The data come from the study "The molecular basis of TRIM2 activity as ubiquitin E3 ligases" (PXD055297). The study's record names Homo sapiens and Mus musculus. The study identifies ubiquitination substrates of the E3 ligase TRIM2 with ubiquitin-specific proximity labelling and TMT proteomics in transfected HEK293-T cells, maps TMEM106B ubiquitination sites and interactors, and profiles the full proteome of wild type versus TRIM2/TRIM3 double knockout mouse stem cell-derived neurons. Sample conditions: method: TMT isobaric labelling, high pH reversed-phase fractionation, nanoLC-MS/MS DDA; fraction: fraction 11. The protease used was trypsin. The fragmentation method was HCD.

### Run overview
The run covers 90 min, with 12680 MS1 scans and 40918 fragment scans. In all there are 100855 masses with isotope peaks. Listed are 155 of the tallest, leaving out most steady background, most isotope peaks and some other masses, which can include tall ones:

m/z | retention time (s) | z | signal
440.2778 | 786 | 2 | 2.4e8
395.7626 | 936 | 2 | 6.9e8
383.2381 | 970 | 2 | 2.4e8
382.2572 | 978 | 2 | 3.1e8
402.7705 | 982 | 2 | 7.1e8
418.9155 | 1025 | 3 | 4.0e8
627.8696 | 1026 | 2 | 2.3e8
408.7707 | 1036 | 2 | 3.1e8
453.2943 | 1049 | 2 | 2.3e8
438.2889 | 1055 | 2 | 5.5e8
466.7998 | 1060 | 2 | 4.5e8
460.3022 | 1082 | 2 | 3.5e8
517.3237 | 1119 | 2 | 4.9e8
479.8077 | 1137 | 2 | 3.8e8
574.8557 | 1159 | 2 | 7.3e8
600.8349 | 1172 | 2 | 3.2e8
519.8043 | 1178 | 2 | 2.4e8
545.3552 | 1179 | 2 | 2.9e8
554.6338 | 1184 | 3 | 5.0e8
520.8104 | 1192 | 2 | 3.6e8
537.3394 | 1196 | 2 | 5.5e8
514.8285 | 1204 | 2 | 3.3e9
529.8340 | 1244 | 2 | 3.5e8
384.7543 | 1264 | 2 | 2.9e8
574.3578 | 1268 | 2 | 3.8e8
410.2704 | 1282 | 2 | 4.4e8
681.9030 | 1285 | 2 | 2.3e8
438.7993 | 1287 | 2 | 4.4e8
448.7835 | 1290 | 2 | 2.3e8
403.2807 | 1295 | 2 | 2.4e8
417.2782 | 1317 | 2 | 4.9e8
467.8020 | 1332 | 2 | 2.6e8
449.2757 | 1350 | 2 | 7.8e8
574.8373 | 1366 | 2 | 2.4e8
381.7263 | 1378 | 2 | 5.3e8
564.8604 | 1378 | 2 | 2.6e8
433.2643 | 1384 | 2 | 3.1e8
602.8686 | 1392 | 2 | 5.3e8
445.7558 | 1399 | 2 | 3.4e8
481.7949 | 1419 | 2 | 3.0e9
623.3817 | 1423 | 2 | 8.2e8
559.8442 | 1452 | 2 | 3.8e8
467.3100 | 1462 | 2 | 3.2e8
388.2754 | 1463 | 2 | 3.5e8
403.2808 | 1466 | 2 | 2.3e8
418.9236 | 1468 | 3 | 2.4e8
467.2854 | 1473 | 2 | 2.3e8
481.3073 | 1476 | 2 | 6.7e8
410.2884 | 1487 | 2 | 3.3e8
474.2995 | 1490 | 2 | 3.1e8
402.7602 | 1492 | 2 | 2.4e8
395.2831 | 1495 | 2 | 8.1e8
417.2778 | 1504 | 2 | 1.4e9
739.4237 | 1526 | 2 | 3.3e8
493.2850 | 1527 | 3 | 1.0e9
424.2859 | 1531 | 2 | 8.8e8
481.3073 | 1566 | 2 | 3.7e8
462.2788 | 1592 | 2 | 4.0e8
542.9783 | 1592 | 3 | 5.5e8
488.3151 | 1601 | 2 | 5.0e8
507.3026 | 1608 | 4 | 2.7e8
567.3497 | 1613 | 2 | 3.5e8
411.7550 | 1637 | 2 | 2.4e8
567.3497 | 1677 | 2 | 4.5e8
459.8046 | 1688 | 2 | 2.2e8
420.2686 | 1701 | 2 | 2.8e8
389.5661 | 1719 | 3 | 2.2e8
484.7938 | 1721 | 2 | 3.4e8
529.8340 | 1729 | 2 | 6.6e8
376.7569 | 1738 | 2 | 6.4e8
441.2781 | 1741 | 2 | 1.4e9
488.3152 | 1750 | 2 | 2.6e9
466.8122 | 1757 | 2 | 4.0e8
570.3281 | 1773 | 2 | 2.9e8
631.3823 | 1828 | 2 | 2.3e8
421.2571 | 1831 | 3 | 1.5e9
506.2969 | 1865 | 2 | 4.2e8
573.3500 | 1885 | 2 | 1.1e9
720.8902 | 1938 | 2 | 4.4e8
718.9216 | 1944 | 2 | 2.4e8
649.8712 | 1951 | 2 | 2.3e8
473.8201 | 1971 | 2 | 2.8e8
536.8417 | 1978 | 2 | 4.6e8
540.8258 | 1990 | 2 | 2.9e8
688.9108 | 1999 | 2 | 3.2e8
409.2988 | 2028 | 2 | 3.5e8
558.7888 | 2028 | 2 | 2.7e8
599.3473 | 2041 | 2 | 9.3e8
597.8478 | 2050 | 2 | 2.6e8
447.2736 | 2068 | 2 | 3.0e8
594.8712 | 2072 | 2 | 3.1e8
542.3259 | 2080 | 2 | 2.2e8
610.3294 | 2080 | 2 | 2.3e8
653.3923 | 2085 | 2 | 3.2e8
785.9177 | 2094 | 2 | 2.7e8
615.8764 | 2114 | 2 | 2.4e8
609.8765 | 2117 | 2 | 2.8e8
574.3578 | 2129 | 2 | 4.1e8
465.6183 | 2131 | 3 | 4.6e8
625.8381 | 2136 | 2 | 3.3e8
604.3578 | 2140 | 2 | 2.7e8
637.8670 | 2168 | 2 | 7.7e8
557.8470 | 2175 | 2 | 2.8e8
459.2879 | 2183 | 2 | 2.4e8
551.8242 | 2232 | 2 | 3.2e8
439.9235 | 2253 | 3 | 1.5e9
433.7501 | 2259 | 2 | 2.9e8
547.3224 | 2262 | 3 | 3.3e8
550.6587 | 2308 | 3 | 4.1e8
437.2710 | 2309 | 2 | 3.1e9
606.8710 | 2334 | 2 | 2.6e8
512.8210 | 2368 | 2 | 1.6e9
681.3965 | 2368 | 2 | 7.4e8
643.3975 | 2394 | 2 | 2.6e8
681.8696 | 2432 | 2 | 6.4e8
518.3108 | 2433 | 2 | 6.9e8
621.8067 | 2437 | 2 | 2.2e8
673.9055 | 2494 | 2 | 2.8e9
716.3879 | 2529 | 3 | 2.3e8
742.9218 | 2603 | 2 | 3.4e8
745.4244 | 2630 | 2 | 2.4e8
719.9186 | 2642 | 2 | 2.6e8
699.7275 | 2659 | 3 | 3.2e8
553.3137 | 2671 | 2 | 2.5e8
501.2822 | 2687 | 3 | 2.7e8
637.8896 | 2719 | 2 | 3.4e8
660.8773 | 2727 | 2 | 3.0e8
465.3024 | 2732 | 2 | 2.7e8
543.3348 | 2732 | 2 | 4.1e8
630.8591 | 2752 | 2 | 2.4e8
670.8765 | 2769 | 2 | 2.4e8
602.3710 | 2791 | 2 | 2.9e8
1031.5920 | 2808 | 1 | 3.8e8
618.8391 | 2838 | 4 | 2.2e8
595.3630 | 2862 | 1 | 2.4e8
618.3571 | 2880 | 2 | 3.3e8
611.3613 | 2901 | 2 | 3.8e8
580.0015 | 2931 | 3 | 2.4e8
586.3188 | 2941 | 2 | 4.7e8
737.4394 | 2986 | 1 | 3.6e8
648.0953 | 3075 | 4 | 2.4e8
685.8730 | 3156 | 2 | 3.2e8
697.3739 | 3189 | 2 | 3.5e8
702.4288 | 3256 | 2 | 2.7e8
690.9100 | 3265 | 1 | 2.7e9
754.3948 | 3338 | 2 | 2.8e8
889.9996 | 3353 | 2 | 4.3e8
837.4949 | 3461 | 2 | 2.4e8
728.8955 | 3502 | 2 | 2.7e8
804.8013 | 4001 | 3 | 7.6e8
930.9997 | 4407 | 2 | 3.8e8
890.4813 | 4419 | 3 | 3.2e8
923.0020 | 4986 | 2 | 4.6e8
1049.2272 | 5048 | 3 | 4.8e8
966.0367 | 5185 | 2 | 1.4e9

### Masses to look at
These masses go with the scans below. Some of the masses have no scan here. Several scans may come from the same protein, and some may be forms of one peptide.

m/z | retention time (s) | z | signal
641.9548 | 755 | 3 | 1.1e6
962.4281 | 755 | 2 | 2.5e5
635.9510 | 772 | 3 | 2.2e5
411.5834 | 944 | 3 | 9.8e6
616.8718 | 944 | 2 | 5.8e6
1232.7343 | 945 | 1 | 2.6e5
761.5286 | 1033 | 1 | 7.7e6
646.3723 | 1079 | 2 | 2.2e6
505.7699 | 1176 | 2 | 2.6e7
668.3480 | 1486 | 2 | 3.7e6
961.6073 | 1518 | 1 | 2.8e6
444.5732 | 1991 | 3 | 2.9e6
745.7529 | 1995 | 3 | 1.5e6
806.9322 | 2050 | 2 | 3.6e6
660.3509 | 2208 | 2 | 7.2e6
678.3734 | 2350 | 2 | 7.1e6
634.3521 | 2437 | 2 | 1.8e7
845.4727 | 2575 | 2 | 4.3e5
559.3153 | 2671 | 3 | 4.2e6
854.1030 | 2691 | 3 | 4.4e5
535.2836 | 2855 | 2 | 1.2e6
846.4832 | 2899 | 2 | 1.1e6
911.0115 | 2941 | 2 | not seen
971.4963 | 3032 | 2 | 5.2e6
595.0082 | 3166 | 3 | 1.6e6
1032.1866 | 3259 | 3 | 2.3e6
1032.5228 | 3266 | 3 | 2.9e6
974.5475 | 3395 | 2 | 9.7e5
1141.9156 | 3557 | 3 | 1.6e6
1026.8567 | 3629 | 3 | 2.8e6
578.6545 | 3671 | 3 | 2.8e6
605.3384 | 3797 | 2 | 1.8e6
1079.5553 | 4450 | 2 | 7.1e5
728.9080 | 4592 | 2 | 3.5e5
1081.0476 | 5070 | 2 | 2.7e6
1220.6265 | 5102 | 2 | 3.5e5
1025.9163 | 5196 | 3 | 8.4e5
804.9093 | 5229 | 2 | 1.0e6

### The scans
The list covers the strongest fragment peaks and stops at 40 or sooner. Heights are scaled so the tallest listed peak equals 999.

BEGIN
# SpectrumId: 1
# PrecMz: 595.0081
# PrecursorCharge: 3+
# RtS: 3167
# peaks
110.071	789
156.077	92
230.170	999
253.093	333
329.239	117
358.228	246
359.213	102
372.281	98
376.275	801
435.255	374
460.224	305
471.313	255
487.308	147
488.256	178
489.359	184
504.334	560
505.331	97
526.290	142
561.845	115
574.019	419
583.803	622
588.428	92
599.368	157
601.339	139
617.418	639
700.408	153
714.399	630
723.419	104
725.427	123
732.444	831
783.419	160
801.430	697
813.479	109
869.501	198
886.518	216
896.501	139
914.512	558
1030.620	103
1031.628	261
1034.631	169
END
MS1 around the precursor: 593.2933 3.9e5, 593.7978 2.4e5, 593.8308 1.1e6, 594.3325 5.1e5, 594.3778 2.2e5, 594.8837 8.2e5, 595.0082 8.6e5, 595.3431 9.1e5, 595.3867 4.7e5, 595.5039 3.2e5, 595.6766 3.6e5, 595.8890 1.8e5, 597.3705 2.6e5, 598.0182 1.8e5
Matched peaks:
  376.275 y1 +K[+229.1629]
  504.334 y2 +Q
  617.418 y3 +L
  732.444 y4 +D
  869.501 y5 +H
  435.255 y5++
  358.228 b1 +[+229.1629]-Q
  471.313 b2 +L
  599.368 b3 +Q
  714.399 b4 +D
  801.430 b5 +S
  914.512 b6 +L
  526.290 b7++ +H
  583.803 b8++ +D
  487.308 y2-NH3
  783.419 b5-H2O
  896.501 b6-H2O
  886.518 a6
  253.093 int. HD
  110.071 imm H
  230.170 intact tag
Assignment: [+229.1629]-QLQDSLHDLQK[+229.1629]
Probability: 0.99

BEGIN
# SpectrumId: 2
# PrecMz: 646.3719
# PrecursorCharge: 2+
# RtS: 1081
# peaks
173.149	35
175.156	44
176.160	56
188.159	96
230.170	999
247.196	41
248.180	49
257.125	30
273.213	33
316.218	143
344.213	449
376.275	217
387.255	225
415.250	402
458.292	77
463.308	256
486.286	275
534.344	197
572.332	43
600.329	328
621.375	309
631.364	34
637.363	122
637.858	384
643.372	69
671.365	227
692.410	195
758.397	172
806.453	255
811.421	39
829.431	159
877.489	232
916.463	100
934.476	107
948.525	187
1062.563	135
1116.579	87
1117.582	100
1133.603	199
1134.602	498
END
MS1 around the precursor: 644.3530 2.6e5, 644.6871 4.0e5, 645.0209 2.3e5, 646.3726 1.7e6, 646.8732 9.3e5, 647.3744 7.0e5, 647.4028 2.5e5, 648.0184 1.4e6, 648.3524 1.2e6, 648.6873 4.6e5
Matched peaks:
  376.275 y1 +K[+229.1629]
  463.308 y2 +S
  534.344 y3 +A
  621.375 y4 +S
  692.410 y5 +A
  806.453 y6 +N
  877.489 y7 +A
  948.525 y8 +A
  344.213 b1 +[+229.1629]-N
  415.250 b2 +A
  486.286 b3 +A
  600.329 b4 +N
  671.365 b5 +A
  758.397 b6 +S
  829.431 b7 +A
  916.463 b8 +S
  811.421 b7-H2O
  316.218 a1
  387.255 a2
  458.292 a3
  572.332 a4
  643.372 a5
  637.363 parent-H2O++
  637.858 parent-NH3++
  257.125 int. AAN
  230.170 intact tag
Assignment: [+229.1629]-NAANASASK[+229.1629]
Probability: 0.99

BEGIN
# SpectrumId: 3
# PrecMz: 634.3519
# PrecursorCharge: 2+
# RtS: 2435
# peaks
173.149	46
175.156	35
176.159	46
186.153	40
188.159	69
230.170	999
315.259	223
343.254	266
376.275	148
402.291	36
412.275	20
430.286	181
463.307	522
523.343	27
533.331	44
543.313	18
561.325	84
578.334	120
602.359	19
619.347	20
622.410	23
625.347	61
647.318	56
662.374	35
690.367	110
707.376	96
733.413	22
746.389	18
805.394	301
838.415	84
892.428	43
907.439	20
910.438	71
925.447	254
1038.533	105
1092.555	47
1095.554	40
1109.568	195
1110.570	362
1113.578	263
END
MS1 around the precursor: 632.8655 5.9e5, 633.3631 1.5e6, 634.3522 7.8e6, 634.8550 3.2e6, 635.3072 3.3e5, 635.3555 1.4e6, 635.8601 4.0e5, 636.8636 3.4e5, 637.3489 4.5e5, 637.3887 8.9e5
Matched peaks:
  376.275 y1 +K[+229.1629]
  463.307 y2 +S
  578.334 y3 +D
  707.376 y4 +E
  838.415 y5 +M
  925.447 y6 +S
  343.254 b1 +[+229.1629]-L
  430.286 b2 +S
  561.325 b3 +M
  690.367 b4 +E
  805.394 b5 +D
  892.428 b6 +S
  907.439 y6-H2O
  412.275 b2-H2O
  543.313 b3-H2O
  315.259 a1
  402.291 a2
  533.331 a3
  662.374 a4
  625.347 parent-H2O++
  230.170 intact tag
Assignment: [+229.1629]-LSMEDSK[+229.1629]
Probability: 0.99

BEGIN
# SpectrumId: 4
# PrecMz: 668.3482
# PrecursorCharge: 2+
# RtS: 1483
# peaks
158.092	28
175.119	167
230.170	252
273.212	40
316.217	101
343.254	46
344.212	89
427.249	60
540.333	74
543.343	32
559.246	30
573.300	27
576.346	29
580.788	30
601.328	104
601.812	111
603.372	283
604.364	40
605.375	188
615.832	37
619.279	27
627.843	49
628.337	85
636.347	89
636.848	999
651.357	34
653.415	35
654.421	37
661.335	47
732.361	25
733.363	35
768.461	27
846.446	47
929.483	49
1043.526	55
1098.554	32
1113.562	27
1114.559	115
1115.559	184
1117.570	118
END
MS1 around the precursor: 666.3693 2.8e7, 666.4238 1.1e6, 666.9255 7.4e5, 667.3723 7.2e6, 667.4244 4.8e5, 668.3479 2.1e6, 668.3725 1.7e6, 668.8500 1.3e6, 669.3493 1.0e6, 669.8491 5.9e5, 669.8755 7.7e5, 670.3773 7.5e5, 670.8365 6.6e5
Matched peaks:
  175.119 y1 +R
  619.279 y6
  732.361 y7 +I
  344.212 b1 +[+229.1629]-N
  158.092 y1-NH3
  427.249 b2-CH4SO
  540.333 b3-CH4SO
  653.415 b4-CH4SO
  316.217 a1
  576.346 a3
  636.347 parent-CH4SO++
  230.170 intact tag
Assignment: [+229.1629]-NM[+15.9949]LINGGSER
Probability: 0.80
Runners-up: anything else (prob. 0.20)

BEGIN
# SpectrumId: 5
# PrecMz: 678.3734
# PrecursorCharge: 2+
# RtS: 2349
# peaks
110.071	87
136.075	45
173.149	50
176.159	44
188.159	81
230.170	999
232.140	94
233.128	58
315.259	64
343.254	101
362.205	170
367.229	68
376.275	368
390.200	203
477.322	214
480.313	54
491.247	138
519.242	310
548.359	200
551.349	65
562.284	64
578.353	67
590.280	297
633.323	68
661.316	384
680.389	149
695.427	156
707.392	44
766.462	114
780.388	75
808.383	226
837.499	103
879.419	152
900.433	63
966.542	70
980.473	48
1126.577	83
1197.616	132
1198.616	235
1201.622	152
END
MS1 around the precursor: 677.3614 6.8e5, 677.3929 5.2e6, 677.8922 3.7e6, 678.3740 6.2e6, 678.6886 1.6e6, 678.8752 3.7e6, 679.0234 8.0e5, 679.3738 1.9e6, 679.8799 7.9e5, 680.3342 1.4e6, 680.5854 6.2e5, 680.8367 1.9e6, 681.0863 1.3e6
Matched peaks:
  376.275 y1 +K[+229.1629]
  477.322 y2 +T
  548.359 y3 +A
  695.427 y4 +F
  766.462 y5 +A
  837.499 y6 +A
  966.542 y7 +E
  390.200 b1 +[+229.1629]-C[+57.0215]
  519.242 b2 +E
  590.280 b3 +A
  661.316 b4 +A
  808.383 b5 +F
  879.419 b6 +A
  980.473 b7 +T
  362.205 a1
  491.247 a2
  562.284 a3
  633.323 a4
  780.388 a5
  230.170 intact tag
Assignment: [+229.1629]-C[+57.0215]EAAFATK[+229.1629]
Probability: 0.99

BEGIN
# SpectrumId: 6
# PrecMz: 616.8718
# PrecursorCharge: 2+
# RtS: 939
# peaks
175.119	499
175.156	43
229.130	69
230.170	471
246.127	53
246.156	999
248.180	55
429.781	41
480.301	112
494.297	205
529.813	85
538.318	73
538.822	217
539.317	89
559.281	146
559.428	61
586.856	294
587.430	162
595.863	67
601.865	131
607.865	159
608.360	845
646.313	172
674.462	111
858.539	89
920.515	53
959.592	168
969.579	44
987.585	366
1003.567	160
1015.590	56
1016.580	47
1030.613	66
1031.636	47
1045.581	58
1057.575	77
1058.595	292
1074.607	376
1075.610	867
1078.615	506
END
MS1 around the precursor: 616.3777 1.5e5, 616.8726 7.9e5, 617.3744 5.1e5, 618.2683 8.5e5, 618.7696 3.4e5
Matched peaks:
  175.119 y1 +R
  246.156 y2 +A
  559.281 y5 +PSE
  646.313 y6 +S
  587.430 b1 +[+229.1629]-K[+229.1629]
  674.462 b2 +S
  858.539 b4 +PS
  429.781 b4++
  987.585 b5 +E
  494.297 b5++
  529.813 b6++ +A
  229.130 y2-NH3
  969.579 b5-H2O
  559.428 a1
  959.592 a5
  607.865 parent-H2O++
  608.360 parent-NH3++
  230.170 intact tag
Assignment: [+229.1629]-K[+229.1629]SPSEAR
Probability: 0.85
Runners-up: anything else (prob. 0.15)

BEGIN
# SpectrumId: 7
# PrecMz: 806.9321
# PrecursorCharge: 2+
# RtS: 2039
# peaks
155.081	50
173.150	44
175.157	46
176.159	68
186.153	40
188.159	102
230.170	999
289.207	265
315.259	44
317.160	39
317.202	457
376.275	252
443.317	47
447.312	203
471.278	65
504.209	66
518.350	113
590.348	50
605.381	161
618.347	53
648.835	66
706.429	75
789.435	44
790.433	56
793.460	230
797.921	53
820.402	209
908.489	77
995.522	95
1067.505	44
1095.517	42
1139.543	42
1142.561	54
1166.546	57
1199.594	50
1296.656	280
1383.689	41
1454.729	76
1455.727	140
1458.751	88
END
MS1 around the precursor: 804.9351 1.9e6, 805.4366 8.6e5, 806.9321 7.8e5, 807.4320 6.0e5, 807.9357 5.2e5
Matched peaks:
  376.275 y1 +K[+229.1629]
  447.312 y2 +A
  518.350 y3 +A
  605.381 y4 +S
  706.429 y5 +T
  793.460 y6 +S
  908.489 y7 +D
  995.522 y8 +S
  1296.656 y11 +PGF
  648.835 y11++
  317.202 b1 +[+229.1629]-S
  471.278 b3 +PG
  618.347 b4 +F
  820.402 b6 +SD
  1095.517 b9 +STS
  1166.546 b10 +A
  289.207 a1
  590.348 a4
  797.921 parent-H2O++
  155.081 int. PG
  504.209 int. PGFSD
  230.170 intact tag
Assignment: [+229.1629]-SPGFSDSTSAAK[+229.1629]
Probability: 0.99

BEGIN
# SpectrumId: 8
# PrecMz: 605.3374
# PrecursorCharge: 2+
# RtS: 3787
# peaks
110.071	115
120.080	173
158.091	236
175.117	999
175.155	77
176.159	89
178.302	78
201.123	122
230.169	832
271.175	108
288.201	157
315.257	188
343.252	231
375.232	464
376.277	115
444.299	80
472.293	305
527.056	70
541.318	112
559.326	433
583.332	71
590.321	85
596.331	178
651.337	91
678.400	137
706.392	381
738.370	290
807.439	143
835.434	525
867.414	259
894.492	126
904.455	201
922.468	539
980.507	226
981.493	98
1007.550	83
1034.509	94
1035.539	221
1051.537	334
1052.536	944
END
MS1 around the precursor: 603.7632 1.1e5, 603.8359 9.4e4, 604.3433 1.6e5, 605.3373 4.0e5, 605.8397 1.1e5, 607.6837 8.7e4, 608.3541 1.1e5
Matched peaks:
  175.117 y1 +R
  288.201 y2 +L
  375.232 y3 +S
  651.337 y5 +FE
  738.370 y6 +S
  867.414 y7 +E
  343.252 b1 +[+229.1629]-L
  472.293 b2 +E
  559.326 b3 +S
  706.392 b4 +F
  835.434 b5 +E
  922.468 b6 +S
  1035.539 b7 +L
  158.091 y1-NH3
  271.175 y2-NH3
  541.318 b3-H2O
  904.455 b6-H2O
  315.257 a1
  444.299 a2
  678.400 a4
  807.439 a5
  1007.550 a7
  596.331 parent-H2O++
  201.123 int. SL
  120.080 imm F
  230.169 intact tag
Assignment: [+229.1629]-LESFESLR
Probability: 0.99

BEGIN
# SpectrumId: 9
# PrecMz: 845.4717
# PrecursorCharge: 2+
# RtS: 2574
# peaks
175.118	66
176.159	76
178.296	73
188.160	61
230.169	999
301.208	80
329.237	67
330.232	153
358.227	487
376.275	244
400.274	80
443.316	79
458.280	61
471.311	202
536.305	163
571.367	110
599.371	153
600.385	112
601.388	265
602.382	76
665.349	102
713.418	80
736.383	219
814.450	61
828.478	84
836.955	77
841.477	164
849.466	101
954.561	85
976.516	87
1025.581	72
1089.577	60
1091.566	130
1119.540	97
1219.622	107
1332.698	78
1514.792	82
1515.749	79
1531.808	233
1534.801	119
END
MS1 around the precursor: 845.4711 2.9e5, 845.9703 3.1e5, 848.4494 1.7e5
Matched peaks:
  376.275 y1 +K[+229.1629]
  536.305 y2 +C[+57.0215]
  665.349 y3 +E
  736.383 y4 +A
  849.466 y5 +L
  1091.566 y7 +NQ
  1219.622 y8 +Q
  1332.698 y9 +L
  358.227 b1 +[+229.1629]-Q
  471.311 b2 +L
  599.371 b3 +Q
  713.418 b4 +N
  841.477 b5 +Q
  954.561 b6 +L
  1025.581 b7 +A
  330.232 a1
  443.316 a2
  571.367 a3
  836.955 parent-NH3++
  230.169 intact tag
Assignment: [+229.1629]-QLQNQLAEC[+57.0215]K[+229.1629]
Probability: 0.99

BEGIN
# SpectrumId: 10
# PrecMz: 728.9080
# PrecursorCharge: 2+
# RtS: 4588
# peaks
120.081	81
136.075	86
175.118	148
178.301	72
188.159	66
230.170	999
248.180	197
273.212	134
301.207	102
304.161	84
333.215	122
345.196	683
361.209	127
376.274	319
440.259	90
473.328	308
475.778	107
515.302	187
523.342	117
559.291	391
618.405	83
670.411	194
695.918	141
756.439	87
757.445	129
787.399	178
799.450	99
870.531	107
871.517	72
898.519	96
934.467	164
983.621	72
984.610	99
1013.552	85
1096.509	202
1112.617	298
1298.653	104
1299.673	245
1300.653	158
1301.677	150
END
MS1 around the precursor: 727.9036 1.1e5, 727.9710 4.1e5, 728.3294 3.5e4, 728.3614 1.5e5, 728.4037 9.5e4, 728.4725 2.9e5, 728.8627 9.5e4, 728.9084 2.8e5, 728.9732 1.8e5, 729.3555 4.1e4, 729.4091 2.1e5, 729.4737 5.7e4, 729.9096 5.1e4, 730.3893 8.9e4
Matched peaks:
  376.274 y1 +K[+229.1629]
  523.342 y2 +F
  670.411 y3 +F
  799.450 y4 +E
  898.519 y5 +V
  1013.552 y6 +D
  1112.617 y7 +V
  345.196 b1 +[+229.1629]-N[+0.9840]
  559.291 b3 +VD
  787.399 b5 +VE
  934.467 b6 +F
  120.081 imm F
  230.170 intact tag
Assignment: [+229.1629]-N[+0.9840]VDVEFFK[+229.1629]
Probability: 0.99

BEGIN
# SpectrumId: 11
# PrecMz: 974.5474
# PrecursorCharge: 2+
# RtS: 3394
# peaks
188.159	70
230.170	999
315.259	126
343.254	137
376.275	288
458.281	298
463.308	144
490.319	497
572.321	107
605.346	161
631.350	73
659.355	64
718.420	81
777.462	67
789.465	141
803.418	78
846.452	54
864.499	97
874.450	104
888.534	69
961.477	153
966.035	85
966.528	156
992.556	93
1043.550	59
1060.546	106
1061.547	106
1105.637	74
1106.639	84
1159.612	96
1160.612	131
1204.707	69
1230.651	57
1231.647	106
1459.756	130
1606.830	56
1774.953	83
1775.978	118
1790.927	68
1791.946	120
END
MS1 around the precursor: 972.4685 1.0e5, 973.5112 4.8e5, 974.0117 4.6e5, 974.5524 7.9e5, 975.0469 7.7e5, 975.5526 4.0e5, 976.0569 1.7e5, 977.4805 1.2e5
Matched peaks:
  376.275 y1 +K[+229.1629]
  490.319 y2 +N
  605.346 y3 +D
  789.465 y5 +AI
  888.534 y6 +V
  343.254 b1 +[+229.1629]-L
  458.281 b2 +D
  572.321 b3 +N
  659.355 b4 +S
  874.450 b7 +SGA
  961.477 b8 +S
  1060.546 b9 +V
  1159.612 b10 +V
  1230.651 b11 +A
  315.259 a1
  846.452 a7
  966.035 parent-NH3++
  230.170 intact tag
  966.528 parent-NH3++ isotope
  1061.547 b9 isotope
  1160.612 b10 isotope
Assignment: [+229.1629]-LDNSSGASVVAIDNK[+229.1629]
Probability: 0.90

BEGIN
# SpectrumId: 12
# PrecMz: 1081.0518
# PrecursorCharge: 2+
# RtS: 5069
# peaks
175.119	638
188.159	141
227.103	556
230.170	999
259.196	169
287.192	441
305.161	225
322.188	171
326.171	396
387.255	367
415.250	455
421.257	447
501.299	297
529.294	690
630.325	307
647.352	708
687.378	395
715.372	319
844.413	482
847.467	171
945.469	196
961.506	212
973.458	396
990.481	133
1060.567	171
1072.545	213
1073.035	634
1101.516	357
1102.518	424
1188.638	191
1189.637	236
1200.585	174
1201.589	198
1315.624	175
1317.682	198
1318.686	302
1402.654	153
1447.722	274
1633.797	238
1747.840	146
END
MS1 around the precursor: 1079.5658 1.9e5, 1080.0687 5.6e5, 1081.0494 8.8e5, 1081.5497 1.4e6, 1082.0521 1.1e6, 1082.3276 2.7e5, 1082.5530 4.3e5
Matched peaks:
  175.119 y1 +R
  322.188 y2 +F
  421.257 y3 +V
  647.352 y5 +PE
  847.467 y7 +SL
  961.506 y8 +N
  1188.638 y10 +QV
  1317.682 y11 +E
  287.192 b1 +[+229.1629]-G
  415.250 b2 +Q
  529.294 b3 +N
  715.372 b4 +W
  844.413 b5 +E
  973.458 b6 +E
  1101.516 b7 +Q
  1200.585 b8 +V
  305.161 y2-NH3
  630.325 y5-NH3
  259.196 a1
  387.255 a2
  501.299 a3
  687.378 a4
  945.469 a6
  227.103 int. PE
  326.171 int. PEV
  230.170 intact tag
  1102.518 b7 isotope
  1189.637 y10 isotope
  1201.589 b8 isotope
  1318.686 y11 isotope
Assignment: [+229.1629]-GQNWEEQVNSLPEVFR
Probability: 0.99

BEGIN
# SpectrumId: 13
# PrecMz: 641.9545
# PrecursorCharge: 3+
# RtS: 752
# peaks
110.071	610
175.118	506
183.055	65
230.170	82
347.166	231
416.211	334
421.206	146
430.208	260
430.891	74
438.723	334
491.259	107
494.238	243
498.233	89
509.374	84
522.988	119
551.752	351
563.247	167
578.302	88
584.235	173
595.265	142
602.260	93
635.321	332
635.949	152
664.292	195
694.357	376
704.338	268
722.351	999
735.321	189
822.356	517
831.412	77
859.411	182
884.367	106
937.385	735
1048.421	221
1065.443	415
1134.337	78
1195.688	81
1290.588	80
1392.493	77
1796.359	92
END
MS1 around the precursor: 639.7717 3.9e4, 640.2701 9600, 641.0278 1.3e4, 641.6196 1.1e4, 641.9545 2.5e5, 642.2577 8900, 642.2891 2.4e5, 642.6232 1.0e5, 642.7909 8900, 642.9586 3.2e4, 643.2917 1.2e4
Matched peaks:
  175.118 y1 +R
  347.166 y3 +GD
  563.247 y5 +SE
  664.292 y6 +T
  735.321 y7 +A
  822.356 y8 +S
  937.385 y9 +D
  1065.443 y10 +Q
  491.259 b3 +[+229.1629]-SSS
  578.302 b4 +S
  635.321 b5 +G
  722.351 b6 +S
  859.411 b7 +H
  430.208 b7++
  494.238 b8++ +Q
  551.752 b9++ +D
  595.265 b10++ +S
  1048.421 y10-NH3
  704.338 b6-H2O
  421.206 b7-H2O++
  694.357 a6
  831.412 a7
  635.949 parent-H2O+++
  110.071 imm H
  230.170 intact tag
Assignment: [+229.1629]-SSSSGSHQDSATSEGDR
Probability: 0.99

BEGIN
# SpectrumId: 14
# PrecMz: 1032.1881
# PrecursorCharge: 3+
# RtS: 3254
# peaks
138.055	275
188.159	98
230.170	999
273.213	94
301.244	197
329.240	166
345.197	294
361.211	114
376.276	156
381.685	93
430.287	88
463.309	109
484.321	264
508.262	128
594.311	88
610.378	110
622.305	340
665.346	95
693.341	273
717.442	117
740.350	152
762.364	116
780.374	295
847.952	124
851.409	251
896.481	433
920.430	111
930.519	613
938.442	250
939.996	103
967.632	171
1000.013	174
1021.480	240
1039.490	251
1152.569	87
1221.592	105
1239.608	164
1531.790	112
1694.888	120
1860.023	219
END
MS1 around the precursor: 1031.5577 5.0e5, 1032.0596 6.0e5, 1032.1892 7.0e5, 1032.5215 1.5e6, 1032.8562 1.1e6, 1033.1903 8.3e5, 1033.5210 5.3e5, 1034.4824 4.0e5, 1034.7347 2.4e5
Matched peaks:
  376.276 y1 +K[+229.1629]
  463.309 y2 +S
  610.378 y3 +F
  967.632 y4 +K[+229.1629]
  484.321 y4++
  345.197 b1 +[+229.1629]-D
  508.262 b2 +Y
  622.305 b3 +N
  693.341 b4 +A
  780.374 b5 +S
  851.409 b6 +A
  938.442 b7 +S
  1039.490 b8 +T
  1152.569 b9 +I
  1239.608 b10 +S
  762.364 b5-H2O
  920.430 b7-H2O
  1021.480 b8-H2O
  1221.592 b10-H2O
  594.311 a3
  665.346 a4
  230.170 intact tag
Assignment: [+229.1629]-DYNASASTISPPSSM[+15.9949]EEDK[+229.1629]FSK[+229.1629]
Probability: 0.99

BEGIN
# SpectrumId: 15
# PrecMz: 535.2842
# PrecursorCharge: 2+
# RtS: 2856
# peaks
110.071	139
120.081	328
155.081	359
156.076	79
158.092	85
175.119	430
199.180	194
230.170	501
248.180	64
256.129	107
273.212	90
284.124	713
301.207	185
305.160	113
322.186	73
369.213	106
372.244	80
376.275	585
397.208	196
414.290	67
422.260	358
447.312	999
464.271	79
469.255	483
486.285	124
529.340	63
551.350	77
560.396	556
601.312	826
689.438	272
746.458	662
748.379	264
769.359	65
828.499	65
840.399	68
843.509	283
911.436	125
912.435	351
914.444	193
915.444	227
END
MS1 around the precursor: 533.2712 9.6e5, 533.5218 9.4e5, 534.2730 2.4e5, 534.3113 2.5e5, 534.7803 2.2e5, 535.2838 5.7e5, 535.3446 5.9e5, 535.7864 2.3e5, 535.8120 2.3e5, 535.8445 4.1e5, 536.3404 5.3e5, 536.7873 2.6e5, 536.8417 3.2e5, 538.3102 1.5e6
Matched peaks:
  175.119 y1 +R
  322.186 y2 +F
  469.255 y3 +F
  769.359 y6 +AND
  301.207 b1 +[+229.1629]-A
  372.244 b2 +A
  486.285 b3 +N
  601.312 b4 +D
  748.379 b5 +F
  158.092 y1-NH3
  305.160 y2-NH3
  273.212 a1
  120.081 imm F
  230.170 intact tag
Assignment: [+229.1629]-AANDFFR
Probability: 0.99

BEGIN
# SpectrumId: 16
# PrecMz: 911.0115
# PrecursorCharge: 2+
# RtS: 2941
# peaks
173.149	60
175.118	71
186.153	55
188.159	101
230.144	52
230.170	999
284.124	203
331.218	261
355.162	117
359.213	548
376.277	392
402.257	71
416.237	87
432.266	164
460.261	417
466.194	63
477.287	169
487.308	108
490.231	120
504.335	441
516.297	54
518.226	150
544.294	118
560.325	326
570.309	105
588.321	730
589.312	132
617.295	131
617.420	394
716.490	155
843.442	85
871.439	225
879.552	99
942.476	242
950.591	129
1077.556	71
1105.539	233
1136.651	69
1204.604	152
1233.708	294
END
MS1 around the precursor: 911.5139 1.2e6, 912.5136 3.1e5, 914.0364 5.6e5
Matched peaks:
  376.277 y1 +K[+229.1629]
  504.335 y2 +Q
  617.420 y3 +I
  716.490 y4 +V
  879.552 y5 +Y
  950.591 y6 +A
  1136.651 y8 +GE
  1233.708 y9 +P
  359.213 b1 +[+229.1629]-E
  460.261 b2 +T
  588.321 b3 +Q
  871.439 b6 +PGE
  942.476 b7 +A
  1105.539 b8 +Y
  1204.604 b9 +V
  487.308 y2-NH3
  570.309 b3-H2O
  331.218 a1
  432.266 a2
  560.325 a3
  843.442 a6
  284.124 int. PGE
  355.162 int. PGEA
  518.226 int. PGEAY
  617.295 int. PGEAYV
  230.170 intact tag
Assignment: [+229.1629]-ETQPGEAYVIQK[+229.1629]
Probability: 0.99

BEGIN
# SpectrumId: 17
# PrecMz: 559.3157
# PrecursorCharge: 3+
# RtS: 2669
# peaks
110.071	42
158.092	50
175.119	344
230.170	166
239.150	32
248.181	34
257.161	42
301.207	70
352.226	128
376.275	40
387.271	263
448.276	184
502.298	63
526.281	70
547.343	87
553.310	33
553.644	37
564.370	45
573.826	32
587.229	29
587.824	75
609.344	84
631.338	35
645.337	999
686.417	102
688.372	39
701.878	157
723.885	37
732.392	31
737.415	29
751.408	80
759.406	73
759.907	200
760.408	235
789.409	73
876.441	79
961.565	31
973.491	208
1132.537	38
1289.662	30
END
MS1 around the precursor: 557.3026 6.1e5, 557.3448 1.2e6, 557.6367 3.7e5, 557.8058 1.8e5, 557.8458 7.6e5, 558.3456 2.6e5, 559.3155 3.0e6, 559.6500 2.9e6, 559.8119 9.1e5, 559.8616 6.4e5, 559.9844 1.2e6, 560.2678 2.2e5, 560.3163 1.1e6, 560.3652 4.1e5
Matched peaks:
  175.119 y1 +R
  387.271 y3 +IV
  502.298 y4 +D
  631.338 y5 +E
  732.392 y6 +T
  789.409 y7 +G
  876.441 y8 +S
  973.491 y9 +P
  688.372 y12++ +FVR
  301.207 b1 +[+229.1629]-A
  448.276 b2 +F
  547.343 b3 +V
  352.226 b4++ +R
  587.824 b9++
  1289.662 b10 +D
  645.337 b10++
  701.878 b11++ +I
  751.408 b12++ +V
  158.092 y1-NH3
  257.161 y2-NH3
  686.417 b4-NH3
  553.310 parent-H2O+++
  553.644 parent-NH3+++
  587.229 int. PSGTED
  230.170 intact tag
Assignment: [+229.1629]-AFVRPSGTEDIVR
Probability: 0.99

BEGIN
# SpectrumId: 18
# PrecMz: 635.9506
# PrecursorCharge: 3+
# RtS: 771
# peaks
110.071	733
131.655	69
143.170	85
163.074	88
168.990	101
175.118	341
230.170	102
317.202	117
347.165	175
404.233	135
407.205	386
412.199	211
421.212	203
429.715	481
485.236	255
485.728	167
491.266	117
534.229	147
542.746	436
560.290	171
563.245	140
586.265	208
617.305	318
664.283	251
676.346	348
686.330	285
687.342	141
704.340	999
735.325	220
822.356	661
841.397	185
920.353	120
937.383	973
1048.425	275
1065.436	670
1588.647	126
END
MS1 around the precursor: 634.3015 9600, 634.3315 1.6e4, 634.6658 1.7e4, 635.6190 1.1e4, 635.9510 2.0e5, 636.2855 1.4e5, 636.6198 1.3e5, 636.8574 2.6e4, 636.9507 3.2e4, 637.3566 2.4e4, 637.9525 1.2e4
Relative to scan 13, this peptide measures about 18.01 Da lighter. Shared peaks include that scan's y1, y3, y5, y6, y7, y8, y9 and y10. Moved by the same mass, divided by the ion's charge: that scan's b4 to 560.290, b5 to 617.305, b6 to 704.340, b7 to 841.397, b7++ to 421.212.
Matched peaks:
  175.118 y1 +R
  347.165 y3 +GD
  563.245 y5 +SE
  664.283 y6 +T
  735.325 y7 +A
  822.356 y8 +S
  937.383 y9 +D
  1065.436 y10 +Q
  317.202 b1 +[+229.1629]-S
  404.233 b2 +S
  491.266 b3 +S
  560.290 b4 +S[-18.0106]
  617.305 b5 +G
  704.340 b6 +S
  841.397 b7 +H
  421.212 b7++
  485.236 b8++ +Q
  542.746 b9++ +D
  586.265 b10++ +S
  920.353 y9-NH3
  1048.425 y10-NH3
  686.330 b6-H2O
  412.199 b7-H2O++
  534.229 b9-NH3++
  676.346 a6
  110.071 imm H
  230.170 intact tag
Assignment: [+229.1629]-SSSS[-18.0106]GSHQDSATSEGDR
Probability: 0.60
Runners-up: [+229.1629]-SSSSGS[-18.0106]HQDSATSEGDR (prob. 0.25); anything else (prob. 0.15)
Same sequence; the site is what is uncertain.

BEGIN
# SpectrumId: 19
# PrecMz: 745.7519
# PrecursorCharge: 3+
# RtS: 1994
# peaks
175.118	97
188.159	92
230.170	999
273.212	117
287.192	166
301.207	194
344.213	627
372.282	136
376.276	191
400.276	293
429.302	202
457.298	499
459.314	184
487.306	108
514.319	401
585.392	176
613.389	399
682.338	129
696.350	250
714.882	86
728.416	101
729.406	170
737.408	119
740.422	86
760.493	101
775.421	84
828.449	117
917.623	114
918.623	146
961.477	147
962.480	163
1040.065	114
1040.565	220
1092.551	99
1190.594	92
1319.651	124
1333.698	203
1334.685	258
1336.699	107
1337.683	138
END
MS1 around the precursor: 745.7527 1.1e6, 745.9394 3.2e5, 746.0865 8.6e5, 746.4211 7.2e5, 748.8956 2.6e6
Matched peaks:
  376.276 y1 +K[+229.1629]
  917.623 y4 +PSK[+229.1629]
  459.314 y4++
  287.192 b1 +[+229.1629]-G
  400.276 b2 +I
  487.306 b3 +S
  775.421 b6 +SSN
  961.477 b8 +EG
  372.282 a2
  230.170 intact tag
  962.480 b8 isotope
Assignment: [+229.1629]-GISSSNEGVEEPSK[+229.1629]K[+229.1629]
Probability: 0.99

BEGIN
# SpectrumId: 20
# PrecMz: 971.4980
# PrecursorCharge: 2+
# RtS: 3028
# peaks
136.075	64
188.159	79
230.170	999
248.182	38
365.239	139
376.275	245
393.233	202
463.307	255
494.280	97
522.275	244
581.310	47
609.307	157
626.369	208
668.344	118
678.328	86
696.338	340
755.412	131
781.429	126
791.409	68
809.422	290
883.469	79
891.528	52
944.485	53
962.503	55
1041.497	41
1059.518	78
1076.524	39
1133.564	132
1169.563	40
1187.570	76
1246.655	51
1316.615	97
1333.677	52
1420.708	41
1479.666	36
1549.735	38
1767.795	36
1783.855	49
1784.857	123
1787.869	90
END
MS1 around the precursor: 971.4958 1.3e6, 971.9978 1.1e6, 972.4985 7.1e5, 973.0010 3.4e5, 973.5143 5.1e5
Matched peaks:
  376.275 y1 +K[+229.1629]
  463.307 y2 +S
  626.369 y3 +Y
  755.412 y4 +E
  883.469 y5 +Q
  1133.564 y7 +YS
  1246.655 y8 +L
  1333.677 y9 +S
  1420.708 y10 +S
  393.233 b1 +[+229.1629]-Y
  522.275 b2 +E
  609.307 b3 +S
  696.338 b4 +S
  809.422 b5 +L
  1059.518 b7 +YS
  1187.570 b8 +Q
  1316.615 b9 +E
  1479.666 b10 +Y
  678.328 b4-H2O
  791.409 b5-H2O
  1041.497 b7-H2O
  1169.563 b8-H2O
  365.239 a1
  494.280 a2
  581.310 a3
  668.344 a4
  781.429 a5
  136.075 imm Y
  230.170 intact tag
Assignment: [+229.1629]-YESSLYSQEYSK[+229.1629]
Probability: 0.99

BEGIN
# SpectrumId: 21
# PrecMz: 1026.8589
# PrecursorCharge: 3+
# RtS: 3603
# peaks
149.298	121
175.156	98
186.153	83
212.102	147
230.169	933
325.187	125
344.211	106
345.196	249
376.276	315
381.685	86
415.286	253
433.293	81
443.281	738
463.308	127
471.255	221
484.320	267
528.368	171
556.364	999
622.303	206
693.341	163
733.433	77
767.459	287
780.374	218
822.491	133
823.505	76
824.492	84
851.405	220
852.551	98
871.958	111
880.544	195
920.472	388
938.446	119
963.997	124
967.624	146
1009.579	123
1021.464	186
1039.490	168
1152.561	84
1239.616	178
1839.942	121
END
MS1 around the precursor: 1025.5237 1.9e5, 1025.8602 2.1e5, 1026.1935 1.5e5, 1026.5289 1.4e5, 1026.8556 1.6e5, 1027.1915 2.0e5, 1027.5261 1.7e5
Against scan 14, the neutral mass is about 15.99 Da lighter. Recurring here: that scan's b7, b8, b9, b10, y1, y2, y4 and y4++.
Matched peaks:
  376.276 y1 +K[+229.1629]
  463.308 y2 +S
  967.624 y4 +K[+229.1629]F
  484.320 y4++
  871.958 y11++
  1839.942 y12 +P
  920.472 y12++
  963.997 y13++ +S
  345.196 b1 +[+229.1629]-D
  622.303 b3 +YN
  693.341 b4 +A
  780.374 b5 +S
  851.405 b6 +A
  938.446 b7 +S
  1039.490 b8 +T
  1152.561 b9 +I
  1239.616 b10 +S
  1021.464 b8-H2O
  230.169 intact tag
Assignment: [+229.1629]-DYNASASTISPPSSMEEDK[+229.1629]FSK[+229.1629]
Probability: 0.99

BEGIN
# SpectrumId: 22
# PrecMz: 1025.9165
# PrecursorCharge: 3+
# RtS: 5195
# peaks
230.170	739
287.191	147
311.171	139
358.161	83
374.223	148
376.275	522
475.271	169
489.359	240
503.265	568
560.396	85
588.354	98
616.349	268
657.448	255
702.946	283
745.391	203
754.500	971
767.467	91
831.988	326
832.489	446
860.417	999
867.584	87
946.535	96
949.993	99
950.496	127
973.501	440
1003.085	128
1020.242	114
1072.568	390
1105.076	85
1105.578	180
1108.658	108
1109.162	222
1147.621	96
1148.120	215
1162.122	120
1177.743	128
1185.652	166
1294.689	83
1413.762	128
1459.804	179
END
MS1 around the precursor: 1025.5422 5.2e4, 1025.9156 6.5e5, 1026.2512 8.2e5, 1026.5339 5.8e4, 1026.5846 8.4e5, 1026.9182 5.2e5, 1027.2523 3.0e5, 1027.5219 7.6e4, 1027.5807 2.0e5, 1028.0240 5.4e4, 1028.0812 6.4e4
Matched peaks:
  376.275 y1 +K[+229.1629]
  489.359 y2 +L
  560.396 y3 +A
  657.448 y4 +P
  754.500 y5 +P
  867.584 y6 +L
  1177.743 y9 +PVN
  702.946 y11++ +AR
  767.467 y12++ +E
  831.988 y13++ +E
  1108.658 y18++
  287.191 b1 +[+229.1629]-G
  374.223 b2 +S
  503.265 b3 +E
  616.349 b4 +I
  745.391 b5 +E
  860.417 b6 +D
  973.501 b7 +L
  1072.568 b8 +V
  1185.652 b9 +L
  1413.762 b11 +LD
  949.993 b15++
  1105.076 b18++ +PVN
  475.271 a3
  588.354 a4
  1020.242 parent-NH3+++
  311.171 int. PVN
  358.161 int. IED
  230.170 intact tag
  832.489 y13++ isotope
  950.496 b15++ isotope
  1105.578 b18++ isotope
  1109.162 y18++ isotope
Assignment: [+229.1629]-GSEIEDLVLLDEEARPVNLPPALK[+229.1629]
Probability: 0.99

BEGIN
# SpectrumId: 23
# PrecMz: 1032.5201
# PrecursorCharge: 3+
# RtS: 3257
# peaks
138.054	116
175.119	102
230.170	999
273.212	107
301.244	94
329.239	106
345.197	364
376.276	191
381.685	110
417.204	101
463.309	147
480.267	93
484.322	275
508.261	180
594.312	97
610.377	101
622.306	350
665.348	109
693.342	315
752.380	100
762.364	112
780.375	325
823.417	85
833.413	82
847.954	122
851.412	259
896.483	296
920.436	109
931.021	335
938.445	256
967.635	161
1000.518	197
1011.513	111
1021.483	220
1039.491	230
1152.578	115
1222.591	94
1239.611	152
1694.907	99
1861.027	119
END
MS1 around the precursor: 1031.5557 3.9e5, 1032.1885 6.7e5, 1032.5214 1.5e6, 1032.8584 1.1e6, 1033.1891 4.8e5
Matched peaks:
  376.276 y1 +K[+229.1629]
  463.309 y2 +S
  610.377 y3 +F
  967.635 y4 +K[+229.1629]
  484.322 y4++
  345.197 b1 +[+229.1629]-D
  508.261 b2 +Y
  622.306 b3 +N
  693.342 b4 +A
  780.375 b5 +S
  851.412 b6 +A
  938.445 b7 +S
  1039.491 b8 +T
  1152.578 b9 +I
  1239.611 b10 +S
  1694.907 y11-CH4SO
  762.364 b5-H2O
  920.436 b7-H2O
  1021.483 b8-H2O
  1222.591 b10-NH3
  480.267 a2
  594.312 a3
  665.348 a4
  752.380 a5
  823.417 a6
  230.170 intact tag
Assignment: [+229.1629]-DYNASASTISPPSSM[+15.9949]EEDK[+229.1629]FSK[+229.1629] as its M+1 isotope
Probability: 0.90
Runners-up: [+229.1629]-DYNASASTISPP[+15.9949]SSMEEDK[+229.1629]FSK[+229.1629] as its M+1 isotope (prob. 0.05); [+229.1629]-DYNASASTISP[+15.9949]PSSMEEDK[+229.1629]FSK[+229.1629] as its M+1 isotope (prob. 0.05)
Same sequence; the site is what is uncertain.

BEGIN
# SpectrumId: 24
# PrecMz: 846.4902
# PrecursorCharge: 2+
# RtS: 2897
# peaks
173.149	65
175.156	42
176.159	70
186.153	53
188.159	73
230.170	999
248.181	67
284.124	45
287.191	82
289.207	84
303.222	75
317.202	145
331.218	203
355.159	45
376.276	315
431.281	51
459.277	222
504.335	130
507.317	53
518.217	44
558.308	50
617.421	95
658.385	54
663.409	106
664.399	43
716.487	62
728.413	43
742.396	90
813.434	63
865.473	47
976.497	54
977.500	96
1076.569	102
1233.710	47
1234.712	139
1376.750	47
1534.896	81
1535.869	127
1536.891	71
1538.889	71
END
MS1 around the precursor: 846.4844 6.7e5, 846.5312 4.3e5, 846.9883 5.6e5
Relative to scan 16, the neutral mass is about 129.04 Da lighter. Recurring here: that scan's y1, y2, y3, y4 and y9. Shifted by that mass: that scan's b2 to 331.218 (b1 here), b3 to 459.277 (b2 here), b6 to 742.396 (b5 here), b7 to 813.434 (b6 here), b8 to 976.497 (b7 here).
Matched peaks:
  376.276 y1 +K[+229.1629]
  504.335 y2 +Q
  617.421 y3 +I
  716.487 y4 +V
  1233.710 y9
  331.218 b1 +[+229.1629]-T
  459.277 b2 +Q
  742.396 b5 +PGE
  813.434 b6 +A
  976.497 b7 +Y
  303.222 a1
  431.281 a2
  284.124 int. PGE
  355.159 int. PGEA
  230.170 intact tag
Assignment: [+229.1629]-TQPGEAYVIQK[+229.1629]
Probability: 0.99

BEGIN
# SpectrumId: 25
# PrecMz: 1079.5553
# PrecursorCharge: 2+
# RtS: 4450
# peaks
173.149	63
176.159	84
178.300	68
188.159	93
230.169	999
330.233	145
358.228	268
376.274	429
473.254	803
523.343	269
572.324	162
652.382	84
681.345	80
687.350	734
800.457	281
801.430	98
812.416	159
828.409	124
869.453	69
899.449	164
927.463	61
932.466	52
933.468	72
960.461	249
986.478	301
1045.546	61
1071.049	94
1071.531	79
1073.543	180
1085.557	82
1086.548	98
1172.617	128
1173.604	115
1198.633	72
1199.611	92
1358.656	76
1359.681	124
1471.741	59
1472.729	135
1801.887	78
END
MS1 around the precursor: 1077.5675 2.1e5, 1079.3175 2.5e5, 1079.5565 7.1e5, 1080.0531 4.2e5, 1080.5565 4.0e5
Matched peaks:
  376.274 y1 +K[+229.1629]
  523.343 y2 +F
  652.382 y3 +E
  812.416 y4 +C[+57.0215]
  899.449 y5 +S
  986.478 y6 +S
  1085.557 y7 +V
  1198.633 y8 +L
  1358.656 y9 +C[+57.0215]
  1471.741 y10 +L
  358.228 b1 +[+229.1629]-Q
  473.254 b2 +D
  572.324 b3 +V
  687.350 b4 +D
  960.461 b6 +LC[+57.0215]
  1073.543 b7 +L
  1172.617 b8 +V
  330.233 a1
  932.466 a6
  1045.546 a7
  230.169 intact tag
Assignment: [+229.1629]-QDVDLC[+57.0215]LVSSC[+57.0215]EFK[+229.1629]
Probability: 0.99

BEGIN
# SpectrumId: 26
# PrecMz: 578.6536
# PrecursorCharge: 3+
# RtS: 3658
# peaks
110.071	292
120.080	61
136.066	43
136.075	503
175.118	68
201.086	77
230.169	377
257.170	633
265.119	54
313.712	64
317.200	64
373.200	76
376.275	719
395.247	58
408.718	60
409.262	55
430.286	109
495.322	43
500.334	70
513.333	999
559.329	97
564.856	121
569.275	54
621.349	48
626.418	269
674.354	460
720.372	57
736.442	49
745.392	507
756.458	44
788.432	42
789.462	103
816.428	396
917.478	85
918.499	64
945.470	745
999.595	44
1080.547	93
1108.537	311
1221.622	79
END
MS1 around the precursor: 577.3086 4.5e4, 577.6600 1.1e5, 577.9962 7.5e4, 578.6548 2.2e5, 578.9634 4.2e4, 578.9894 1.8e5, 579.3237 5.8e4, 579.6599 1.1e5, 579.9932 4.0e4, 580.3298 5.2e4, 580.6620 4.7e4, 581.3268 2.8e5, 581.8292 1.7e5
Matched peaks:
  376.275 y1 +K[+229.1629]
  513.333 y2 +H
  257.170 y2++
  626.418 y3 +I
  313.712 y3++
  395.247 y4++ +Y
  317.200 b1 +[+229.1629]-S
  430.286 b2 +L
  559.329 b3 +E
  674.354 b4 +D
  745.392 b5 +A
  816.428 b6 +A
  945.470 b7 +E
  1108.537 b8 +Y
  1221.622 b9 +I
  495.322 y2-H2O
  788.432 a6
  917.478 a7
  201.086 int. AE
  110.071 imm H
  136.075 imm Y
  230.169 intact tag
Assignment: [+229.1629]-SLEDAAEYIHK[+229.1629]
Probability: 0.99

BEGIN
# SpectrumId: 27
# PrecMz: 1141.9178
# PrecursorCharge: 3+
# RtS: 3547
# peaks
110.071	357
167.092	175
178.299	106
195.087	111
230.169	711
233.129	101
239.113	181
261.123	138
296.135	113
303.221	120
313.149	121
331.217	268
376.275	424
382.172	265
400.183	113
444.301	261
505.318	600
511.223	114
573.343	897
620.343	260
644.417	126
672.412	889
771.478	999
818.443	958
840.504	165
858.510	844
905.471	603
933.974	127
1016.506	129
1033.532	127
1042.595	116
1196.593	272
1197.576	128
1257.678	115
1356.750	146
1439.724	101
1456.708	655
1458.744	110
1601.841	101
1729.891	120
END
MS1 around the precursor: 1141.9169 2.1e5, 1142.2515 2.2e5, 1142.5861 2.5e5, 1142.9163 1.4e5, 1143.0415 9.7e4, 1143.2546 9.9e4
Matched peaks:
  376.275 y1 +K[+229.1629]
  505.318 y2 +E
  620.343 y3 +D
  818.443 y5 +PT
  905.471 y6 +S
  1033.532 y7 +Q
  1196.593 y8 +Y
  1456.708 y10 +PY
  331.217 b1 +[+229.1629]-T
  444.301 b2 +L
  573.343 b3 +E
  672.412 b4 +V
  771.478 b5 +V
  858.510 b6 +S
  1042.595 b8 +PS
  1257.678 b10 +QS
  1356.750 b11 +V
  1601.841 b14 +TGS
  1729.891 b16 +AG
  1016.506 y7-NH3
  840.504 b6-H2O
  303.221 a1
  644.417 a4
  167.092 int. GH-CO
  195.087 int. GH
  233.129 int. PY-CO
  239.113 int. HT
  261.123 int. PY
  296.135 int. GHT
  313.149 int. PSQ
  400.183 int. SPSQ
  110.071 imm H
  230.169 intact tag
Assignment: [+229.1629]-TLEVVSPSQSVTGSAGHTPYYQSPTDEK[+229.1629]
Probability: 0.99

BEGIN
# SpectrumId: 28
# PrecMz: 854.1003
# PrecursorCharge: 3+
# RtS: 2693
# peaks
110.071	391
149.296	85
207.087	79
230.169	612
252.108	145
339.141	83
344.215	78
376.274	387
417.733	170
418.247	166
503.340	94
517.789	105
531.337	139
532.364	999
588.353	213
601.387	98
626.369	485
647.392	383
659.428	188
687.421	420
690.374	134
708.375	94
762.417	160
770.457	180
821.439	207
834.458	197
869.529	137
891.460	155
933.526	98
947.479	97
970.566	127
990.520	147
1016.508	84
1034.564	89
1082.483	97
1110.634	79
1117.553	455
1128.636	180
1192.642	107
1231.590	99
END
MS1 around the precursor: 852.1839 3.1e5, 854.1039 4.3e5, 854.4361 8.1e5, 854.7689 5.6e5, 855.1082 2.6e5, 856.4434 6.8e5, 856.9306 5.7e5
Matched peaks:
  376.274 y1 +K[+229.1629]
  532.364 y3 +GV
  647.392 y4 +N[+0.9840]
  762.417 y5 +D
  891.460 y6 +E
  1117.553 y8 +PE
  1231.590 y9 +N
  418.247 b2 +[+229.1629]-ST
  531.337 b3 +I
  588.353 b4 +G
  687.421 b5 +V
  834.458 b6 +M[+15.9949]
  933.526 b7 +V
  1034.564 b8 +T
  1192.642 b10 +AS
  770.457 b6-CH4SO
  869.529 b7-CH4SO
  1128.636 b10-CH4SO
  503.340 a3
  659.428 a5
  252.108 int. HN
  339.141 int. SHN
  110.071 imm H
  230.169 intact tag
Assignment: [+229.1629]-STIGVM[+15.9949]VTASHNPEEDN[+0.9840]GVK[+229.1629]
Probability: 0.99

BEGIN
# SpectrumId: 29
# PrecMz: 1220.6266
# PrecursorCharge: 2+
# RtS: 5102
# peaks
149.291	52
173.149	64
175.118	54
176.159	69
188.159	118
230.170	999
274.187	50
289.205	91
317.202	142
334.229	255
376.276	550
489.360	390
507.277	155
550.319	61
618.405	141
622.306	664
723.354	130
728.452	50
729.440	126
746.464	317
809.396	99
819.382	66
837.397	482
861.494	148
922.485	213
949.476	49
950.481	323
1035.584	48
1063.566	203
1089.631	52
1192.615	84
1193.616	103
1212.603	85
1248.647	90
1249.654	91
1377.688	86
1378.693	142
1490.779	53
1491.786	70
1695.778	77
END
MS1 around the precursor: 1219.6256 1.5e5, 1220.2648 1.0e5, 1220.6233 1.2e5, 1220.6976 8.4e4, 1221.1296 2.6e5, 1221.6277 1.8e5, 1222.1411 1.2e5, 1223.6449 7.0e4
Matched peaks:
  376.276 y1 +K[+229.1629]
  489.360 y2 +L
  618.405 y3 +E
  746.464 y4 +Q
  861.494 y5 +D
  1248.647 y8 +C[+57.0215]NL
  1377.688 y9 +E
  1490.779 y10 +I
  317.202 b1 +[+229.1629]-S
  507.277 b2 +W[+3.9949]
  622.306 b3 +D
  723.354 b4 +T
  837.397 b5 +N
  950.481 b6 +L
  1063.566 b7 +I
  1192.615 b8 +E
  728.452 y4-H2O
  729.440 y4-NH3
  819.382 b5-H2O
  289.205 a1
  809.396 a5
  922.485 a6
  230.170 intact tag
  1193.616 b8 isotope
  1249.654 y8 isotope
  1378.693 y9 isotope
  1491.786 y10 isotope
Assignment: [+229.1629]-SW[+3.9949]DTNLIEC[+57.0215]NLDQELK[+229.1629]
Probability: 0.90

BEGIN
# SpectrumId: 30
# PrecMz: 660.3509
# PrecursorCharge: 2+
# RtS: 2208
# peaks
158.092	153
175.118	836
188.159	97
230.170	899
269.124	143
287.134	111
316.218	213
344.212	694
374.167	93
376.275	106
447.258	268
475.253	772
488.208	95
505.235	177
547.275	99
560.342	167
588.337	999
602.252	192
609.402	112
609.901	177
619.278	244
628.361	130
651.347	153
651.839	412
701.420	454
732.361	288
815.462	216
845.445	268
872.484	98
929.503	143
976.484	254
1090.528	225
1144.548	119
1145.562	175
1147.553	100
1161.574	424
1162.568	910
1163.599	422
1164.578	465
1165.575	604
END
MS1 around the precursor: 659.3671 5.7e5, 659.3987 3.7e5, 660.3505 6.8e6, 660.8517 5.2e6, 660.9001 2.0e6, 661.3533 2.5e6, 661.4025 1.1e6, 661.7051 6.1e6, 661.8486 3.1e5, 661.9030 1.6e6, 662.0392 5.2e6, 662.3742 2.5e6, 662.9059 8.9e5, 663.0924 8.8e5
Matched peaks:
  175.118 y1 +R
  505.235 y5
  619.278 y6 +N
  732.361 y7 +I
  845.445 y8 +L
  976.484 y9 +M
  344.212 b1 +[+229.1629]-N
  475.253 b2 +M
  588.337 b3 +L
  701.420 b4 +I
  815.462 b5 +N
  872.484 b6 +G
  929.503 b7 +G
  158.092 y1-NH3
  287.134 y2-NH3
  374.167 y3-NH3
  488.208 y5-NH3
  602.252 y6-NH3
  316.218 a1
  447.258 a2
  560.342 a3
  651.347 parent-H2O++
  651.839 parent-NH3++
  230.170 intact tag
Assignment: [+229.1629]-NMLINGGSER
Probability: 0.99

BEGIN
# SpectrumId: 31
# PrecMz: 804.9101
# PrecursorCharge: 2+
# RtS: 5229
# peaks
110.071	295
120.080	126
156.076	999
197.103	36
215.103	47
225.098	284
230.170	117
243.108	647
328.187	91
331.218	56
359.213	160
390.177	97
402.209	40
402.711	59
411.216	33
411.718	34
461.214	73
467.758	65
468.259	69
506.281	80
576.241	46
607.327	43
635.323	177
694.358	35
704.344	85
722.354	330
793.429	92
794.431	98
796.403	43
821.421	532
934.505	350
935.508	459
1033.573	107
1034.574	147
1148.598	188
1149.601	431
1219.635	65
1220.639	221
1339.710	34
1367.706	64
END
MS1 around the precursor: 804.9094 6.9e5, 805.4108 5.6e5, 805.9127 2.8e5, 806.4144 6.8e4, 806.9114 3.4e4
Matched peaks:
  156.076 y1 +H
  243.108 y2 +S
  390.177 y3 +F
  461.214 y4 +A
  576.241 y5 +D
  359.213 b1 +[+229.1629]-E
  506.281 b2 +F
  635.323 b3 +E
  722.354 b4 +S
  821.421 b5 +V
  934.505 b6 +L
  1033.573 b7 +V
  1148.598 b8 +D
  1219.635 b9 +A
  225.098 y2-H2O
  704.344 b4-H2O
  331.218 a1
  607.327 a3
  694.358 a4
  793.429 a5
  215.103 int. VD
  328.187 int. LVD
  110.071 imm H
  120.080 imm F
  230.170 intact tag
Assignment: [+229.1629]-EFESVLVDAFSH
Probability: 0.99

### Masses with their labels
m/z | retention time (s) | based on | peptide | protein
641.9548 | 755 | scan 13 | [+229.1629]-SSSSGSHQDSATSEGDR | Cdkn2aip
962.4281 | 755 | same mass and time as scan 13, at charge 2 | [+229.1629]-SSSSGSHQDSATSEGDR | Cdkn2aip
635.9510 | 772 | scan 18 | [+229.1629]-SSSS[-18.0106]GSHQDSATSEGDR (site uncertain) | Cdkn2aip
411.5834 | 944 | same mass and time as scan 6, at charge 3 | [+229.1629]-K[+229.1629]SPSEAR | Map1b
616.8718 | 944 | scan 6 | [+229.1629]-K[+229.1629]SPSEAR | Map1b
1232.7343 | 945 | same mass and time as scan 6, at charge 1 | [+229.1629]-K[+229.1629]SPSEAR | Map1b
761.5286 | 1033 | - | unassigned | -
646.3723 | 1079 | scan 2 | [+229.1629]-NAANASASK[+229.1629] | Map1b
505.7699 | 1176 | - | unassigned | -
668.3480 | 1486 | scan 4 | [+229.1629]-NM[+15.9949]LINGGSER (uncertain) | Map1b, if the peptide is right
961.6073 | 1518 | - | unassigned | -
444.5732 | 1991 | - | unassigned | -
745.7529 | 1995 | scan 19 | [+229.1629]-GISSSNEGVEEPSK[+229.1629]K[+229.1629] | Cdkn2aip
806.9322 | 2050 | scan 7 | [+229.1629]-SPGFSDSTSAAK[+229.1629] | Map1b
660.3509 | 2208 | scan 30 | [+229.1629]-NMLINGGSER | Map1b
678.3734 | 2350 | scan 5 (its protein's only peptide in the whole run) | [+229.1629]-C[+57.0215]EAAFATK[+229.1629] | Maz (rests on one peptide)
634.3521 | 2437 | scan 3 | [+229.1629]-LSMEDSK[+229.1629] | Rprd1b
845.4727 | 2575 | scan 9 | [+229.1629]-QLQNQLAEC[+57.0215]K[+229.1629] | Rai14
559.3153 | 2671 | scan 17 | [+229.1629]-AFVRPSGTEDIVR | Pgm3
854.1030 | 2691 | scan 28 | [+229.1629]-STIGVM[+15.9949]VTASHNPEEDN[+0.9840]GVK[+229.1629] | Pgm3
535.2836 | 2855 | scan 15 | [+229.1629]-AANDFFR | Slc25a22 (or a close relative)
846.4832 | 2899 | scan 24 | [+229.1629]-TQPGEAYVIQK[+229.1629] | Map1b
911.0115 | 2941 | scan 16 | [+229.1629]-ETQPGEAYVIQK[+229.1629] | Map1b
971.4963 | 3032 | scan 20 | [+229.1629]-YESSLYSQEYSK[+229.1629] | Map1b
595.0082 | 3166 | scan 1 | [+229.1629]-QLQDSLHDLQK[+229.1629] | Rai14
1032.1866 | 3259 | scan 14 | [+229.1629]-DYNASASTISPPSSM[+15.9949]EEDK[+229.1629]FSK[+229.1629] | Map1b
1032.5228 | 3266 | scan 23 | [+229.1629]-DYNASASTISPPSSM[+15.9949]EEDK[+229.1629]FSK[+229.1629] as its M+1 isotope (site uncertain) | Map1b
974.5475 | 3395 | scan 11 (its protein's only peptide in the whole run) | [+229.1629]-LDNSSGASVVAIDNK[+229.1629] | Tsc22d1 (or a close relative) (rests on one peptide)
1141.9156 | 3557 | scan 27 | [+229.1629]-TLEVVSPSQSVTGSAGHTPYYQSPTDEK[+229.1629] | Map1b
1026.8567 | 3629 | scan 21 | [+229.1629]-DYNASASTISPPSSMEEDK[+229.1629]FSK[+229.1629] | Map1b
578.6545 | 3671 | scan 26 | [+229.1629]-SLEDAAEYIHK[+229.1629] | Rai14
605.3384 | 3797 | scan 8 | [+229.1629]-LESFESLR | Arhgef2
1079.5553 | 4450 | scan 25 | [+229.1629]-QDVDLC[+57.0215]LVSSC[+57.0215]EFK[+229.1629] | Map1b
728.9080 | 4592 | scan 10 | [+229.1629]-N[+0.9840]VDVEFFK[+229.1629] | Map1b
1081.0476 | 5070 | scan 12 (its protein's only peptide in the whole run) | [+229.1629]-GQNWEEQVNSLPEVFR | Mettl9 (rests on one peptide)
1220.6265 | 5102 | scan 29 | [+229.1629]-SW[+3.9949]DTNLIEC[+57.0215]NLDQELK[+229.1629] | Map1b
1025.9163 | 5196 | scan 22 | [+229.1629]-GSEIEDLVLLDEEARPVNLPPALK[+229.1629] | Cdkn2aip
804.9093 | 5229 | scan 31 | [+229.1629]-EFESVLVDAFSH | Rprd1b

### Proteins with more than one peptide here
- Scans 1, 9 and 26: 3 peptides of Ankycorbin (Rai14, Q9EP71). These scans cover residues 434-444, 667-677 and 926-935 of its 979 residues.
- Scans 2, 6, 7, 10, 14, 16, 20, 21, 23, 24, 25, 27, 29 and 30: 12 peptides of Microtubule-associated protein 1B (Map1b, P14873). These scans cover residues 65-80, 281-290, 866-877, 1162-1173, 1195-1216, 1312-1339, 1793-1804, 2067-2087, 2318-2326 and 2367-2374 of its 2464 residues. Scan 4 may belong here too.
- Scans 3 and 31: 2 peptides of Regulation of nuclear pre-mRNA domain-containing protein 1B (Rprd1b, Q9CSU0). These scans cover residues 80-91 and 127-133 of its 326 residues.
- Scans 13, 18, 19 and 22: 3 peptides of CDKN2A-interacting protein (Cdkn2aip, Q8BI72). These scans cover residues 122-136, 187-203 and 534-557 of its 563 residues.
- Scans 17 and 28: 2 peptides of Phosphoacetylglucosamine mutase (Pgm3, Q9CYR6). These scans cover residues 55-74 and 493-505 of its 542 residues.